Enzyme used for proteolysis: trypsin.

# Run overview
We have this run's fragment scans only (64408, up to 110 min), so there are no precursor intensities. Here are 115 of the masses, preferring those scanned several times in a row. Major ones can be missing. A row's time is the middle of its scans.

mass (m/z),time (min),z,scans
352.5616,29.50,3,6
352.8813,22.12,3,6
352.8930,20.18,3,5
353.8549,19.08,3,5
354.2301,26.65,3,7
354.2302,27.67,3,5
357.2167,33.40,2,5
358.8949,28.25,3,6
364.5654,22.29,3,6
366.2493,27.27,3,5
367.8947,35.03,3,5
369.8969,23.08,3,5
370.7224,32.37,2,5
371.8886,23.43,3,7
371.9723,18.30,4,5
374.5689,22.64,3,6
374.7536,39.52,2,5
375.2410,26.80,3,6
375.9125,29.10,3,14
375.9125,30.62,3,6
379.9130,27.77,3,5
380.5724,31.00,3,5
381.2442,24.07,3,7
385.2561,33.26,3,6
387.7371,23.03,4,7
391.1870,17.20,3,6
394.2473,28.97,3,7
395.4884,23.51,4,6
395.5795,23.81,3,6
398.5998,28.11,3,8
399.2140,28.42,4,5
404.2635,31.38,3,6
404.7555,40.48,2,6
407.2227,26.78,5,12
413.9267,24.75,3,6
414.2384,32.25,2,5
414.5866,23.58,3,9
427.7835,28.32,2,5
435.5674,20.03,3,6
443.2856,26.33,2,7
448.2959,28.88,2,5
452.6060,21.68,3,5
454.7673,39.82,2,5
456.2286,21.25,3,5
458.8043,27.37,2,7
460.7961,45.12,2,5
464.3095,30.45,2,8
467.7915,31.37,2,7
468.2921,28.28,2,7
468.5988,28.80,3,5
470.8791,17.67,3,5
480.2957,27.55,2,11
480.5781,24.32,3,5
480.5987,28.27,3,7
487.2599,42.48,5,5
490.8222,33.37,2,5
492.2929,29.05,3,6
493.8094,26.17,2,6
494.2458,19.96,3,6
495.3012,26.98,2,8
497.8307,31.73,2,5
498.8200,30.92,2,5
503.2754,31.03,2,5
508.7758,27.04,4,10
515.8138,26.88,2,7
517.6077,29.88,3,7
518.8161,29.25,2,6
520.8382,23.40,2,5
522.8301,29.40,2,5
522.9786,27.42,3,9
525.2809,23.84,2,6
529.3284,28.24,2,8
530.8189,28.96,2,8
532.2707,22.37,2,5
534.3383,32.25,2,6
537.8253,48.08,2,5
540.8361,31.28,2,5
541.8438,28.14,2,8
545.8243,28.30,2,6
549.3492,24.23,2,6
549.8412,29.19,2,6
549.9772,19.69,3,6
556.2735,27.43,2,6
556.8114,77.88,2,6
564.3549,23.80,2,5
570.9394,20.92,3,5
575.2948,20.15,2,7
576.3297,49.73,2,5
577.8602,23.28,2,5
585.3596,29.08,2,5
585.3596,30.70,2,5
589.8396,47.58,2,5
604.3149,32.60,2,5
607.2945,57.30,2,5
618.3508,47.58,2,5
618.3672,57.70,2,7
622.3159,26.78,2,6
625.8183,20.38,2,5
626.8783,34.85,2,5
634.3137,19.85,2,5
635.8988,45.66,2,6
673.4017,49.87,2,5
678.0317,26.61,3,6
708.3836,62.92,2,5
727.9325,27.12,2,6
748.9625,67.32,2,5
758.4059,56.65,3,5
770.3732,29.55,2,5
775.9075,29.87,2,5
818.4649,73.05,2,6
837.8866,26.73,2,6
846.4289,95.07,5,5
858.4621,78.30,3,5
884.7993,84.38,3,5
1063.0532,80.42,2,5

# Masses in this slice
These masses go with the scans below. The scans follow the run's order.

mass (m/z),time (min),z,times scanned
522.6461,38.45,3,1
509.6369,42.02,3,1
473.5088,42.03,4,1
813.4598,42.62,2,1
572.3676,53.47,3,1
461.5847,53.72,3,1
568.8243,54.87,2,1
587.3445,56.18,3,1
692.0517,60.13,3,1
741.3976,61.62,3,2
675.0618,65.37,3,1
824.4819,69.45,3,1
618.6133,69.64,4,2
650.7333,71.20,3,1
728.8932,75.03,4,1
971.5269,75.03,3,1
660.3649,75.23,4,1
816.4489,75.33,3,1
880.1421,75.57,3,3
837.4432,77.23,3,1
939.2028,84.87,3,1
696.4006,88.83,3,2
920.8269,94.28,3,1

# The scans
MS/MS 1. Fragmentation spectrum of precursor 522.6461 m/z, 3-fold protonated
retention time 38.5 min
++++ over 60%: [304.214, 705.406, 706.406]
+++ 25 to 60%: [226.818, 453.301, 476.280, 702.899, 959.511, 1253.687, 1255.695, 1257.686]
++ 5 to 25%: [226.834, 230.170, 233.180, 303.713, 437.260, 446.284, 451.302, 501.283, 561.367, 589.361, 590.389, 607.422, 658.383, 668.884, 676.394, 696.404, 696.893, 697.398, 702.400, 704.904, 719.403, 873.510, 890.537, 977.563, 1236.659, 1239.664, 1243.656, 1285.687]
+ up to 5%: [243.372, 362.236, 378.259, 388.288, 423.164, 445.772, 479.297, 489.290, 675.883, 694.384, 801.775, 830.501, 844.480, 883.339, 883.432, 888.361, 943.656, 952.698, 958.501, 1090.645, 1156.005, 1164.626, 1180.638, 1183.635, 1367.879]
Candidate sequences:
1. (+304.21)-GNLSPADK(+304.21)R [99%]
Assignments: {"304.21": "y2^2", "959.51": "b7", "476.28": "b2", "676.39": "b4", "589.36": "b3", "607.42": "y2", "977.56": "y6", "890.54": "y5", "658.38": "b4-18", "561.37": "a3", "873.51": "y5-17", "437.26": "y5-17^2", "696.40": "b8^2", "590.39": "y2-17", "489.29": "y6^2", "445.77": "y5^2", "362.24": "b1", "1090.65": "y7", "844.48": "b6"}

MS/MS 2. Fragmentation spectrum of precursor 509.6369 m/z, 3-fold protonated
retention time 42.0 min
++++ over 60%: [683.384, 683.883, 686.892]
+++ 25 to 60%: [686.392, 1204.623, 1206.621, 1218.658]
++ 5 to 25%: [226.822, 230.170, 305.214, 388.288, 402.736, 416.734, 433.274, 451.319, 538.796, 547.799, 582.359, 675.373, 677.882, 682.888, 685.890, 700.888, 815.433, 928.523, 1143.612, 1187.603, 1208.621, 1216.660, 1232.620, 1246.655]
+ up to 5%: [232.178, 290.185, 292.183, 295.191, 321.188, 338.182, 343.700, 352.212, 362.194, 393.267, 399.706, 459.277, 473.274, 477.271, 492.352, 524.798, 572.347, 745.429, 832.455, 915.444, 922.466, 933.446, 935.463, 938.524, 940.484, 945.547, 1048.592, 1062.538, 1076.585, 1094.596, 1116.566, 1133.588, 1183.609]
Candidate sequences:
1. (+304.21)-QRNELMK(+304.21) [99%]
Assignments: {"686.39": "b3-17", "451.32": "y1", "416.73": "b4^2", "582.36": "y2", "815.43": "b4-17", "305.21": "tag ion", "538.80": "b6^2", "928.52": "b5-17", "433.27": "b1", "473.27": "b5^2", "572.35": "b2-17", "1076.59": "b6", "832.46": "b4", "945.55": "b5", "295.19": "b2^2", "1048.59": "a6", "343.70": "b3-17^2", "938.52": "y5", "352.21": "b3^2"}

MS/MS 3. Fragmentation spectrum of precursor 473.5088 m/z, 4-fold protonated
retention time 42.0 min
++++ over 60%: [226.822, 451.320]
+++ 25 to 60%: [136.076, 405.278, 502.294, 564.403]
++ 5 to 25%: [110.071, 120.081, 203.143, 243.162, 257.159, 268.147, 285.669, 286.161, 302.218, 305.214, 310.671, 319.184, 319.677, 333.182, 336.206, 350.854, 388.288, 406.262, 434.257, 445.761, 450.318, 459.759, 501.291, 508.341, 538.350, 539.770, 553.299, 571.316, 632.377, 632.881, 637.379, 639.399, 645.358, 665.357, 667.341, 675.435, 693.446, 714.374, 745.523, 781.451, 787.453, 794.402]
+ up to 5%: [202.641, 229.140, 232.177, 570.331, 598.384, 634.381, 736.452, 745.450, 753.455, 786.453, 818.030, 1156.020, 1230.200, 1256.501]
Candidate sequences:
1. (+304.21)-EHPLHC(+57.02)AGSFK(+304.21) [99%]
Assignments: {"451.32": "y1", "305.21": "tag ion", "110.07": "Imm-H", "120.08": "Imm-F", "571.32": "b2", "434.26": "b1", "406.26": "a1", "553.30": "b2-18", "781.45": "b4", "459.76": "b5^2", "539.77": "b6^2", "286.16": "b2^2", "598.38": "y2", "753.46": "a4"}

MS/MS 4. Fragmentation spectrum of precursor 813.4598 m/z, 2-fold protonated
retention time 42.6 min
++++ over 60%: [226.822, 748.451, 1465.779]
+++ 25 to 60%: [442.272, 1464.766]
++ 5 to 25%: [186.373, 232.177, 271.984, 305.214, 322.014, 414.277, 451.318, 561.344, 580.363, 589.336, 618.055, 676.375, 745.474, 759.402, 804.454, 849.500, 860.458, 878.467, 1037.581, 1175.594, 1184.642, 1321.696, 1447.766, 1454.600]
Candidate sequences:
1. (+304.21)-HFSTTPAEK(+304.21) [99%]
Assignments: {"748.45": "y4", "442.27": "b1", "878.47": "b5", "305.21": "tag ion", "451.32": "y1", "1037.58": "y7", "414.28": "a1", "860.46": "b5-18", "676.38": "b3", "580.36": "y2", "1184.64": "y8", "589.34": "b2", "561.34": "a2", "1175.59": "b8", "804.45": "precursor-18^2", "849.50": "y5", "759.40": "b4-18"}

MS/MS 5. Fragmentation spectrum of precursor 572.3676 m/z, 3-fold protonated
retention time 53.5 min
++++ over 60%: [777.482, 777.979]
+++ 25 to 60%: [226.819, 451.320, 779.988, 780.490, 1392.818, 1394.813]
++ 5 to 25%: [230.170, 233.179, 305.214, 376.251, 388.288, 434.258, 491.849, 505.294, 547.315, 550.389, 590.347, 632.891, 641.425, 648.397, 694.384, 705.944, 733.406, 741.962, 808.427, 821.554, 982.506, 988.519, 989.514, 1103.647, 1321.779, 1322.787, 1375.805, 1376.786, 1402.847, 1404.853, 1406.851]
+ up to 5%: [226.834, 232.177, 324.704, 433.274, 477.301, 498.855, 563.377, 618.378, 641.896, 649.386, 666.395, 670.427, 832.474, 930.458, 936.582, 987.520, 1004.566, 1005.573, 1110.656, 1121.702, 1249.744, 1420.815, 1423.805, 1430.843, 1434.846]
Candidate sequences:
1. (+304.21)-EALDK(+304.21)VK(+304.21) [90%]
Assignments: {"451.32": "y1", "733.41": "b4", "305.21": "tag ion", "491.85": "y3^2", "434.26": "b1", "641.43": "y6^2", "632.89": "b6^2", "505.29": "b2", "550.39": "y2", "618.38": "b3", "477.30": "a2"}

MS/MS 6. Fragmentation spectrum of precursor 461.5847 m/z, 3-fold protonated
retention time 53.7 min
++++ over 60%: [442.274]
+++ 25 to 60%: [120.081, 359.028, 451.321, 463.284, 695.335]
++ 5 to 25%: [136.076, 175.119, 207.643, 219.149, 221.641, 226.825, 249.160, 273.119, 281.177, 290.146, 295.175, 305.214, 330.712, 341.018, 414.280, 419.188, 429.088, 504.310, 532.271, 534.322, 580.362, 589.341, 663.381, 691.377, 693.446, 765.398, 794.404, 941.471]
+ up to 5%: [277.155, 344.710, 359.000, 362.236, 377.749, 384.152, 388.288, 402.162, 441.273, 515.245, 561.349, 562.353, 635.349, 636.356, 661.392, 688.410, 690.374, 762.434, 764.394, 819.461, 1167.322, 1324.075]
Candidate sequences:
1. (+304.21)-HFVYLEDR [99%]
Assignments: {"442.27": "b1", "695.34": "y5", "120.08": "Imm-F", "414.28": "a1", "532.27": "y4", "221.64": "b1^2", "589.34": "b2", "794.40": "y6", "290.15": "y2", "295.18": "b2^2", "175.12": "y1", "305.21": "tag ion", "136.08": "Imm-Y", "419.19": "y3", "941.47": "y7", "249.16": "YL-28 internal", "273.12": "y2-17", "402.16": "y3-17", "688.41": "b3", "344.71": "b3^2", "561.35": "a2", "277.16": "YL internal", "515.25": "y4-17"}

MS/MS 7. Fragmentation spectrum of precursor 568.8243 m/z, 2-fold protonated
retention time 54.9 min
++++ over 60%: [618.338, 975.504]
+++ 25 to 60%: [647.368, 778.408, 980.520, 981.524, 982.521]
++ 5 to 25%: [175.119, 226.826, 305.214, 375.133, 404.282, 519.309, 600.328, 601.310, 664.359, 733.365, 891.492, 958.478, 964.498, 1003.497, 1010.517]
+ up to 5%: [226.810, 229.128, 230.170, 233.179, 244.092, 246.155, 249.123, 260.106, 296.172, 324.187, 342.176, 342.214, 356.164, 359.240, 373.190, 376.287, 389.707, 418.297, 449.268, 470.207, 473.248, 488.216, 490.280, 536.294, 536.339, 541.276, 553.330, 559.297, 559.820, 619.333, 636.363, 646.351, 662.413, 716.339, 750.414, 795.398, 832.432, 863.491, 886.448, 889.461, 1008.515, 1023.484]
Candidate sequences:
1. (+304.21)-VDQMLAR [99%]
Assignments: {"618.34": "y5", "778.41": "b4", "647.37": "b3", "519.31": "b2", "175.12": "y1", "891.49": "b5", "601.31": "y5-17", "305.21": "tag ion", "733.37": "y6", "404.28": "b1", "375.13": "DQM internal", "229.13": "y2-17", "750.41": "a4", "342.21": "y3-17", "490.28": "y4", "716.34": "y6-17", "359.24": "y3", "246.16": "y2", "376.29": "a1", "863.49": "a5", "488.22": "DQML internal", "473.25": "y4-17", "559.82": "precursor-18^2", "373.19": "QML internal"}

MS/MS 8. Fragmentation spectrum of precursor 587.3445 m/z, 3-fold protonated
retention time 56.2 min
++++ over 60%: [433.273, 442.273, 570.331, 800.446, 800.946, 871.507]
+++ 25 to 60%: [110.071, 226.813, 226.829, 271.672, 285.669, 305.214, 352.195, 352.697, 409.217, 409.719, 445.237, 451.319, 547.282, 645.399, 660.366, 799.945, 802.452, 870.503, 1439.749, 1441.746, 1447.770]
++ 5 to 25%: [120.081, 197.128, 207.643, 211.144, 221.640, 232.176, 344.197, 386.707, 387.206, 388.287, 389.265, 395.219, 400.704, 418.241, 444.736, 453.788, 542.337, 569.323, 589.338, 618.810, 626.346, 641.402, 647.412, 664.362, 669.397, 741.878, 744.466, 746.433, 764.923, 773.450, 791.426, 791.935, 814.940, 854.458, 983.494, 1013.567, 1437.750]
Candidate sequences:
1. (+304.21)-YTGIDEIGRK(+304.21) [90%]
Assignments: {"451.32": "y1", "305.21": "tag ion", "453.79": "y5^2", "854.46": "b5", "647.41": "y3-17", "569.32": "b2", "389.27": "y4^2", "626.35": "b3", "983.49": "b6"}
Probable co-eluting peptide: (+304.21)-HFNNAPIIEVSGR (3+), giving y4 418.24, y5 547.28, b2 589.34, y6 660.37, y7 773.45, y8 870.50

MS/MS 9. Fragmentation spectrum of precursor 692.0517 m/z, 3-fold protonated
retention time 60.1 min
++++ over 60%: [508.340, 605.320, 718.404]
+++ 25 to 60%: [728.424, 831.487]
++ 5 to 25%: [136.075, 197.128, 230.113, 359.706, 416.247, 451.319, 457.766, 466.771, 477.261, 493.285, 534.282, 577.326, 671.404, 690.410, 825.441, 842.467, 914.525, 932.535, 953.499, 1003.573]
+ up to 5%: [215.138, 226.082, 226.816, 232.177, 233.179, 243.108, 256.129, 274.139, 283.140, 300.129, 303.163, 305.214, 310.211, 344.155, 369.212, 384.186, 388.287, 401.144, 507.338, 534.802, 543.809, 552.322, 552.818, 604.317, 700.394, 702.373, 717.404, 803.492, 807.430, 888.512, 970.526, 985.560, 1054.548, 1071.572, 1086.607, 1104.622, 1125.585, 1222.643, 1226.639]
Candidate sequences:
1. (+304.21)-GDGAILTATQNGYGK(+304.21) [99%]
Assignments: {"718.40": "b5", "605.32": "b4", "508.34": "y2", "831.49": "b6", "728.42": "y4", "842.47": "y5", "671.40": "y3", "451.32": "y1", "932.54": "b7", "477.26": "b2", "914.53": "b7-18", "690.41": "a5", "577.33": "a4", "534.28": "b3", "197.13": "LT-18 internal", "953.50": "y6-17", "825.44": "y5-17", "1003.57": "b8", "230.11": "TQ internal", "136.08": "Imm-Y", "305.21": "tag ion", "985.56": "b8-18", "256.13": "TAT-18 internal", "970.53": "y6", "1071.57": "y7", "1104.62": "b9", "1054.55": "y7-17", "215.14": "LT internal", "1086.61": "b9-18", "803.49": "a6", "274.14": "TAT internal", "243.11": "QN internal", "1125.59": "y8-17", "344.16": "TQN internal", "300.13": "QNG internal", "700.39": "b5-18", "1226.64": "y9-17"}

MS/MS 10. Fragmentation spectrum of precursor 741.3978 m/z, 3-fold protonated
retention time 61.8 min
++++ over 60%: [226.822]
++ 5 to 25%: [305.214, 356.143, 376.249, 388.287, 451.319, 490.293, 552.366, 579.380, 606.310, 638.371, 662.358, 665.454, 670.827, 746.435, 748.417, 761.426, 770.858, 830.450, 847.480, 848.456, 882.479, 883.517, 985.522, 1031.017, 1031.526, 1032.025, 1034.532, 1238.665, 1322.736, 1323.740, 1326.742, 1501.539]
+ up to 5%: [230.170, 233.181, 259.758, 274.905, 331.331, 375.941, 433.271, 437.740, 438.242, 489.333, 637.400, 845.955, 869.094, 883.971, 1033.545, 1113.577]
Candidate sequences: unassigned

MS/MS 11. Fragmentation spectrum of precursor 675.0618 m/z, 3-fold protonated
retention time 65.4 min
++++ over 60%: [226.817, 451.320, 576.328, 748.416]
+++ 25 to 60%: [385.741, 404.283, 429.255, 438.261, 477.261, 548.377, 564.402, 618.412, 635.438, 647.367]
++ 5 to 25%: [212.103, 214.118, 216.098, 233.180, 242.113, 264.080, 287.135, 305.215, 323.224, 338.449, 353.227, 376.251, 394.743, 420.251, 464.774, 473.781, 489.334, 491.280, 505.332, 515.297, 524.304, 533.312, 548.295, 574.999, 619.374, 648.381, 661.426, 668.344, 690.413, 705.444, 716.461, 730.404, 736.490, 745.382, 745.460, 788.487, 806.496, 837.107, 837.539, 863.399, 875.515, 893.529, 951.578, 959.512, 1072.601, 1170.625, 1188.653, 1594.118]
Candidate sequences:
1. (+304.21)-ADGVTPNLNTTALK(+304.21) [99%]
Assignments: {"748.42": "b5", "451.32": "y1", "564.40": "y2", "647.37": "b4", "618.41": "y3-17", "635.44": "y3", "376.25": "b1", "736.49": "y4", "305.22": "tag ion", "959.51": "b7", "730.40": "b5-18", "619.37": "a4", "491.28": "b2", "1072.60": "b8", "837.54": "y5", "548.30": "b3", "951.58": "y6"}

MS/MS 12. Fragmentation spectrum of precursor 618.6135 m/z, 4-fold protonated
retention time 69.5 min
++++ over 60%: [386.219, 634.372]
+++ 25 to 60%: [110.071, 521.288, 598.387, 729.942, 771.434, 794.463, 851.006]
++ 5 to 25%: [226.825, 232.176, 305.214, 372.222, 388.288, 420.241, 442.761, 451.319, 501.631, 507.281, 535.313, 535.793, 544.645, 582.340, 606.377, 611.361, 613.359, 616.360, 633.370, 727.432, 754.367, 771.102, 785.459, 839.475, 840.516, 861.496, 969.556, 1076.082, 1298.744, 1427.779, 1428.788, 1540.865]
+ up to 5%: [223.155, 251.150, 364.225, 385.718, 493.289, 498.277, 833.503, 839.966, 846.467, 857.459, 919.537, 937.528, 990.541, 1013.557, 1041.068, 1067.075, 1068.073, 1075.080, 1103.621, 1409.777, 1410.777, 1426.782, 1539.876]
Candidate sequences:
1. (+304.21)-DTLHLEGK(+304.21)ELEFK(+304.21) [99%]
Assignments: {"634.37": "b3", "386.22": "b4^2", "110.07": "Imm-H", "771.43": "b4", "794.46": "y8^2", "521.29": "b2", "729.94": "y7^2", "598.39": "y2", "851.01": "y9^2", "544.65": "b9^3", "727.43": "y3", "451.32": "y1", "606.38": "a3", "420.24": "b1", "507.28": "b6^2", "840.52": "y4", "501.63": "b8^3", "442.76": "b5^2", "613.36": "y10^3", "785.46": "y8-18^2", "305.21": "tag ion", "616.36": "b3-18", "969.56": "y5", "582.34": "b10^3", "535.79": "b7^2", "919.54": "y10^2", "498.28": "b6-18^2", "251.15": "LH internal", "493.29": "a2", "937.53": "b11^2", "1013.56": "b6", "223.16": "LH-28 internal"}

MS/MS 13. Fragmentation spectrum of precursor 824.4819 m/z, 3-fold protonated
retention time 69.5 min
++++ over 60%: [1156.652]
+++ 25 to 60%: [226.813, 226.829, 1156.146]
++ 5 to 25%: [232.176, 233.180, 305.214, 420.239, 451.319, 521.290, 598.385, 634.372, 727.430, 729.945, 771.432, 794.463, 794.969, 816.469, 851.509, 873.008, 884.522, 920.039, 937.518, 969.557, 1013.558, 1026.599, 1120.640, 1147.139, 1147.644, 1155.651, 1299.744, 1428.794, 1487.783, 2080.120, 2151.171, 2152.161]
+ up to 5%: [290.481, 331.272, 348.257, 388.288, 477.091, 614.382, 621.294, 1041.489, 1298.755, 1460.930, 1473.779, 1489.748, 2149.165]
Same neutral mass as scan 12, at another charge and at about the same time. Recurring here: scan 12's b6, b11^2, y1, y2, y3, y5, y7^2 and y8^2.
Candidate sequences:
1. (+304.21)-DTLHLEGK(+304.21)ELEFK(+304.21) [99%]
Assignments: {"451.32": "y1", "420.24": "b1", "598.39": "y2", "634.37": "b3", "771.43": "b4", "305.21": "tag ion", "1013.56": "b6", "729.95": "y7^2", "727.43": "y3", "794.97": "y8^2 13C", "937.52": "b11^2", "884.52": "b5", "521.29": "b2", "816.47": "b9^2", "1026.60": "y12^2", "873.01": "b10^2", "794.46": "y8^2", "969.56": "y5"}

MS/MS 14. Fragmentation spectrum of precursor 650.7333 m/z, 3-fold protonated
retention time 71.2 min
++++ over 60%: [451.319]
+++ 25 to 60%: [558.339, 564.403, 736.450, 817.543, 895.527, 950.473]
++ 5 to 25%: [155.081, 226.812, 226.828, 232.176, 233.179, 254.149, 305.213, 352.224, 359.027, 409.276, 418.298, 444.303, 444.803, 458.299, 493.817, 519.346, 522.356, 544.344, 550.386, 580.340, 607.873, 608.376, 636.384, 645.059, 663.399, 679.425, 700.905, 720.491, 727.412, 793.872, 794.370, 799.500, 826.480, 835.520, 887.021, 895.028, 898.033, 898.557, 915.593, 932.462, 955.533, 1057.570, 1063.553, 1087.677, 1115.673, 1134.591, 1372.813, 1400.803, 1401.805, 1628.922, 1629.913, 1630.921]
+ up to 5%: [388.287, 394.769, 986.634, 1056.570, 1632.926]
Candidate sequences:
1. (+304.21)-RLELVAEVGEVK(+304.21) [99%]
Assignments: {"451.32": "y1", "558.34": "b7^2", "736.45": "y4", "700.91": "b10^2", "550.39": "y2", "1115.67": "b7", "458.30": "b5^2", "608.38": "b8^2 13C", "493.82": "b6^2", "636.38": "b9^2", "305.21": "tag ion", "1401.81": "b10 13C", "607.87": "b8^2", "352.22": "b3^2", "679.43": "y3", "645.06": "precursor-17^3", "1087.68": "a7", "1400.80": "b10", "799.50": "b4-17", "835.52": "y5", "915.59": "b5", "1372.81": "a10", "986.63": "b6"}

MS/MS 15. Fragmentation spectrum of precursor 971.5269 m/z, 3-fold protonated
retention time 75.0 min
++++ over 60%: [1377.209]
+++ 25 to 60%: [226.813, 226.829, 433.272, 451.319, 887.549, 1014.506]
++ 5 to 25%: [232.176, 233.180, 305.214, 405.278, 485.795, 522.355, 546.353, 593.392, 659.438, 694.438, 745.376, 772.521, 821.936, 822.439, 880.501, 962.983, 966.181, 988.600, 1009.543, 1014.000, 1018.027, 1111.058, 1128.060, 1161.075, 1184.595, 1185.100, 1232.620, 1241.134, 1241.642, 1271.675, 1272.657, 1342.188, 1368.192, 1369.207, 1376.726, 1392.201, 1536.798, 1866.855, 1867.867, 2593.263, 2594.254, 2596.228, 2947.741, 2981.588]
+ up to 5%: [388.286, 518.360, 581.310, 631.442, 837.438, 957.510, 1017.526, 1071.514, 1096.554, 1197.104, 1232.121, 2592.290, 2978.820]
Candidate sequences:
1. (+304.21)-QILLDTYYGREFTEGEVAAK(+304.21) at M+1 [99%]
Assignments: {"433.27": "b1", "451.32": "y1", "887.55": "b5", "659.44": "b3", "546.35": "b2", "522.36": "y2", "305.21": "tag ion", "1018.03": "b14^2 13C", "593.39": "y3", "772.52": "b4", "405.28": "a1", "988.60": "b6", "1017.53": "b14^2", "631.44": "a3", "518.36": "a2"}

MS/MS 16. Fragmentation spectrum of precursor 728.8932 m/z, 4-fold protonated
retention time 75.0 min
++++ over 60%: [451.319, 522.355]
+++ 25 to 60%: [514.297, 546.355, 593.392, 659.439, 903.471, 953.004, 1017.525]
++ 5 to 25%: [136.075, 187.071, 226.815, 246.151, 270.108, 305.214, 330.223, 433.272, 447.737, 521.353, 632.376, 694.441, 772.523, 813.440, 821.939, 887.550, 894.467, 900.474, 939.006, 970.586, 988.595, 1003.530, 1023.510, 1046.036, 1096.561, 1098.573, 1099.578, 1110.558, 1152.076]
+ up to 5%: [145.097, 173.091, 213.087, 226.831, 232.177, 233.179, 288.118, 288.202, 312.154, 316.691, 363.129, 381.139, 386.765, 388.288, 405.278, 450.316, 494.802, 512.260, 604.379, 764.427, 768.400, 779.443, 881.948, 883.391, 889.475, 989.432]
Candidate sequences:
1. (+304.21)-QILLDTYYGREFTEGEVAAK(+304.21) at M+1 [90%]
Assignments: {"522.36": "y2", "451.32": "y1", "546.36": "b2", "953.00": "b13^2", "659.44": "b3", "593.39": "y3", "1017.53": "b14^2", "1110.56": "b16^2", "433.27": "b1", "1046.04": "b15^2", "887.55": "b5", "136.08": "Imm-Y", "772.52": "b4", "270.11": "TEG-18 internal", "970.59": "b6-18", "305.21": "tag ion", "988.60": "b6", "187.07": "EG internal", "405.28": "a1", "288.12": "TEG internal", "764.43": "b10^2"}

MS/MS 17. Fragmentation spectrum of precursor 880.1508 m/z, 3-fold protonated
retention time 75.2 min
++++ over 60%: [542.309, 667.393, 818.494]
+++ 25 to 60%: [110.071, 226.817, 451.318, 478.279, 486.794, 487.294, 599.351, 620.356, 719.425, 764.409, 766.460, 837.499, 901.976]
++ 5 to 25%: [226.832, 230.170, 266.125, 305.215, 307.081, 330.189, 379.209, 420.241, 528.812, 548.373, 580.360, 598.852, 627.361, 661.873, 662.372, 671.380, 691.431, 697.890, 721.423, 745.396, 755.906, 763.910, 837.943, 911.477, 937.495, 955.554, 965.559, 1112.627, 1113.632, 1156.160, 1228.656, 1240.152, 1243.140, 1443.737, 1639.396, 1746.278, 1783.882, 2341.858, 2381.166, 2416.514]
Candidate sequences:
1. (+304.21)-DLSVVHQLGSADFQAVSEK(+304.21) [99%]
Assignments: {"818.49": "b5", "542.31": "b7^2", "667.39": "y3", "719.43": "b4", "451.32": "y1", "110.07": "Imm-H", "766.46": "y4", "764.41": "b12^2 13C", "478.28": "b6^2", "620.36": "b3", "901.98": "y14-18^2", "837.50": "y5", "955.55": "b6", "763.91": "b12^2", "580.36": "y2", "305.22": "tag ion", "420.24": "b1", "691.43": "a4", "627.36": "b9^2", "1113.63": "y7 13C", "1112.63": "y7", "965.56": "y6", "598.85": "b8^2", "661.87": "b10-18^2", "697.89": "b11-17^2", "266.13": "HQ internal", "379.21": "HQL internal"}

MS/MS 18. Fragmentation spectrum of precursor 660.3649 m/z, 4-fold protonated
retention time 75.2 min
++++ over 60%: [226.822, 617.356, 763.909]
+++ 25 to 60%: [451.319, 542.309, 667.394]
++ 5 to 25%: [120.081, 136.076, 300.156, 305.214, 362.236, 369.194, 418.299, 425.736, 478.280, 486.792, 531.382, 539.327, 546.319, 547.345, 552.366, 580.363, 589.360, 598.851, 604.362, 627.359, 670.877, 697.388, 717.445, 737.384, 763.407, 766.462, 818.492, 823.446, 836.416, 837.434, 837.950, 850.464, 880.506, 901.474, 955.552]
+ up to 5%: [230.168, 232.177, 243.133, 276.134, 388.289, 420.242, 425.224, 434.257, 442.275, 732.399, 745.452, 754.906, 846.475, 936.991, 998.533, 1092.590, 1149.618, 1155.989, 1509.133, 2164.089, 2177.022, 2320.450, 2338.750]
Same neutral mass as scan 17, at another charge and at about the same time. The peaks in common include scan 17's b7^2, b8^2, b9^2, b12^2, y1, y2, y3 and y4.
Candidate sequences:
1. (+304.21)-DLSVVHQLGSADFQAVSEK(+304.21) [99%]
Assignments: {"763.91": "b12^2", "667.39": "y3", "451.32": "y1", "542.31": "b7^2", "598.85": "b8^2", "580.36": "y2", "120.08": "Imm-F", "818.49": "b5", "627.36": "b9^2", "901.47": "b14^2", "697.39": "b11-18^2", "670.88": "b10^2", "766.46": "y4", "478.28": "b6^2", "305.21": "tag ion", "955.55": "b6", "754.91": "b12-18^2", "420.24": "b1", "936.99": "b15^2", "276.13": "FQ internal"}

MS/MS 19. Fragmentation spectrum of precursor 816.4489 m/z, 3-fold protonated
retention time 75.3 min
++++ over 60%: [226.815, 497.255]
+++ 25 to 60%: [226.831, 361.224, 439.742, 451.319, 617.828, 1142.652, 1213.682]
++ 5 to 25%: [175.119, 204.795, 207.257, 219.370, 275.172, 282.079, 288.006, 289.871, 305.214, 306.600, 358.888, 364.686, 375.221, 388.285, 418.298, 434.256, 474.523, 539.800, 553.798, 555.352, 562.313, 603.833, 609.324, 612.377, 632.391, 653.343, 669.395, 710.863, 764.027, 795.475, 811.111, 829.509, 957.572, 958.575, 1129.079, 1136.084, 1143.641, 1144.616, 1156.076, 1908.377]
Candidate sequences:
1. (+304.21)-LHGHEDLQANAQTVLEVLR [99%]
Assignments: {"497.26": "b6^2", "617.83": "b8^2", "439.74": "b5^2", "1213.68": "y11", "1142.65": "y10", "553.80": "b7^2", "375.22": "b4^2", "418.30": "b1", "305.21": "tag ion", "829.51": "y7", "175.12": "y1", "958.58": "y8 13C", "957.57": "y8", "612.38": "b3", "653.34": "b9^2", "555.35": "b2"}

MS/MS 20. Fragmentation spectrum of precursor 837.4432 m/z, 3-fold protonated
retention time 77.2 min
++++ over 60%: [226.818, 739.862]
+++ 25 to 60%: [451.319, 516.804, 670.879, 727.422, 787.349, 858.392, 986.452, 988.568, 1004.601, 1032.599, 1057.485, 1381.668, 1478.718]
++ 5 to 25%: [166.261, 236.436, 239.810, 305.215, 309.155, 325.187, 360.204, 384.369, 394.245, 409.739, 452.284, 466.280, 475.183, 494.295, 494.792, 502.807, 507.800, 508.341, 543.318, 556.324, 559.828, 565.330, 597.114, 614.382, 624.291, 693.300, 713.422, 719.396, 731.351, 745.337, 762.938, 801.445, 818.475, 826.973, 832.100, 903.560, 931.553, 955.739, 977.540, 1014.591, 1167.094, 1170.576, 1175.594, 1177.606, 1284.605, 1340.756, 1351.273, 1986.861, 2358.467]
Candidate sequences:
1. (+304.21)-REEVLTPPNLAQAYGMNFR [99%]
Assignments: {"739.86": "y13^2", "1057.49": "y9", "858.39": "y7", "1032.60": "b6", "670.88": "b9^2", "1381.67": "y12", "986.45": "y8", "727.42": "b10^2", "1478.72": "y13", "1004.60": "a6", "787.35": "y6", "516.80": "b6^2", "507.80": "b6-18^2", "624.29": "y5", "931.55": "b5", "565.33": "b7^2", "1170.58": "y10", "762.94": "b11^2", "1014.59": "b6-18", "1284.61": "y11", "556.32": "b7-18^2", "309.16": "PPN internal", "466.28": "b5^2", "409.74": "b4^2", "719.40": "b3", "360.20": "b3^2", "731.35": "y13-17^2", "1340.76": "b9", "325.19": "PNL internal", "818.48": "b4", "305.22": "tag ion", "826.97": "b12^2", "801.45": "b4-17", "903.56": "a5"}

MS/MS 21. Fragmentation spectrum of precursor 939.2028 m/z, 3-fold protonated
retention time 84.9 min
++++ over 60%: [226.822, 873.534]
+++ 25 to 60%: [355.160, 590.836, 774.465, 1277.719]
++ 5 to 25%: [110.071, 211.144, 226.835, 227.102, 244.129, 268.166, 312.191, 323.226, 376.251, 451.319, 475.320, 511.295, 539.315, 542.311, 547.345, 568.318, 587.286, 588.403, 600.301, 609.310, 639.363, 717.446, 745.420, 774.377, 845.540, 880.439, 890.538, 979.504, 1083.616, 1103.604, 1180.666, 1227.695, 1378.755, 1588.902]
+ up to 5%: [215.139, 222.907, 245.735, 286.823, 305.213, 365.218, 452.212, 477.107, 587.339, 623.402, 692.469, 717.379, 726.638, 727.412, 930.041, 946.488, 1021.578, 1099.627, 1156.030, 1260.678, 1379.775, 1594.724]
Candidate sequences:
1. (+304.21)-AVLEGVPEQPLTPPPGIVTVNIDR [99%]
Assignments: {"873.53": "b6", "1277.72": "y12", "355.16": "PEQ internal", "774.47": "b5", "590.84": "y11^2", "639.36": "y12^2", "475.32": "b2", "845.54": "a6", "1180.67": "y11", "1588.90": "y15", "312.19": "PLT internal", "717.45": "b4", "1083.62": "y10", "376.25": "b1", "588.40": "b3", "227.10": "PE internal", "1378.76": "y13", "542.31": "y10^2", "1227.70": "b9", "211.14": "PL internal", "268.17": "PGI internal", "1099.63": "b8", "365.22": "PPGI internal", "215.14": "LT internal", "305.21": "tag ion", "452.21": "PEQP internal"}

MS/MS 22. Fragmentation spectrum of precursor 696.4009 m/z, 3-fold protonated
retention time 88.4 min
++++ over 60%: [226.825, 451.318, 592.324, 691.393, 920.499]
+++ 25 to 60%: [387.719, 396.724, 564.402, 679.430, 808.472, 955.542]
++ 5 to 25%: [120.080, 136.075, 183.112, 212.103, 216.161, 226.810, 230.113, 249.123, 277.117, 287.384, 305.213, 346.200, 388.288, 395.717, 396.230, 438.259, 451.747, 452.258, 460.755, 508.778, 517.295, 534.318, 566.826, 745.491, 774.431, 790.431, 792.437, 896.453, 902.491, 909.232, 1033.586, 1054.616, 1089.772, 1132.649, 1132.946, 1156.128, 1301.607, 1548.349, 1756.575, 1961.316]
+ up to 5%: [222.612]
Candidate sequences:
1. (+304.21)-ASEVTQLVFQ(+0.98)DLK(+304.21) [99%]
Assignments: {"451.32": "y1", "920.50": "b6", "691.39": "b4", "592.32": "b3", "955.54": "y5", "564.40": "y2", "679.43": "y3", "808.47": "y4", "792.44": "b5", "1033.59": "b7", "774.43": "b5-18", "230.11": "TQ internal", "1132.65": "b8", "902.49": "b6-18", "120.08": "Imm-F", "1054.62": "y6", "277.12": "FQ(+0.98) internal", "212.10": "TQ-18 internal", "249.12": "FQ(+0.98)-28 internal", "305.21": "tag ion", "396.23": "y4-17^2"}

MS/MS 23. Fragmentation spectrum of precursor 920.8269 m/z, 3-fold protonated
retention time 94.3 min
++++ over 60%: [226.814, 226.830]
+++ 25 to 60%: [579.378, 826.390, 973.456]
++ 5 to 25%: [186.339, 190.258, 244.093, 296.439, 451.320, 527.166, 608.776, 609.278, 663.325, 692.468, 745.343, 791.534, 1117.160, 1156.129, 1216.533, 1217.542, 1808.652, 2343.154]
Candidate sequences:
1. (+304.21)-ENDYFQDLAQDINVVLQK(+304.21) [90%]
Assignments: {"826.39": "b4", "973.46": "b5", "579.38": "y2", "791.53": "y4", "451.32": "y1", "692.47": "y3", "1217.54": "b7 13C", "663.33": "b3", "1216.53": "b7"}

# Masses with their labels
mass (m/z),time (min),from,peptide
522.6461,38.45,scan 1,(+304.21)-GNLSPADK(+304.21)R
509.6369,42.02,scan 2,(+304.21)-QRNELMK(+304.21)
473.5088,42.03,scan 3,(+304.21)-EHPLHC(+57.02)AGSFK(+304.21)
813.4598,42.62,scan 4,(+304.21)-HFSTTPAEK(+304.21)
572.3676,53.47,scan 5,(+304.21)-EALDK(+304.21)VK(+304.21)
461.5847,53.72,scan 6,(+304.21)-HFVYLEDR
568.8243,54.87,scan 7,(+304.21)-VDQMLAR
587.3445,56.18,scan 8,(+304.21)-YTGIDEIGRK(+304.21)
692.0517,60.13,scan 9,(+304.21)-GDGAILTATQNGYGK(+304.21)
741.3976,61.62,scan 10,unassigned
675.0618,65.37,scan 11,(+304.21)-ADGVTPNLNTTALK(+304.21)
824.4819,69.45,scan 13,(+304.21)-DTLHLEGK(+304.21)ELEFK(+304.21)
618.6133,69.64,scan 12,(+304.21)-DTLHLEGK(+304.21)ELEFK(+304.21)
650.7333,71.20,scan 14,(+304.21)-RLELVAEVGEVK(+304.21)
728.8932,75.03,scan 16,(+304.21)-QILLDTYYGREFTEGEVAAK(+304.21) at M+1
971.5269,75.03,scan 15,(+304.21)-QILLDTYYGREFTEGEVAAK(+304.21) at M+1
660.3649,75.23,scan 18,(+304.21)-DLSVVHQLGSADFQAVSEK(+304.21)
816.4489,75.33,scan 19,(+304.21)-LHGHEDLQANAQTVLEVLR
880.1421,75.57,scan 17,(+304.21)-DLSVVHQLGSADFQAVSEK(+304.21)
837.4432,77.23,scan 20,(+304.21)-REEVLTPPNLAQAYGMNFR
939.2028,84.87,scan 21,(+304.21)-AVLEGVPEQPLTPPPGIVTVNIDR
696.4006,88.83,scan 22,(+304.21)-ASEVTQLVFQ(+0.98)DLK(+304.21)
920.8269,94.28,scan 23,(+304.21)-ENDYFQDLAQDINVVLQK(+304.21)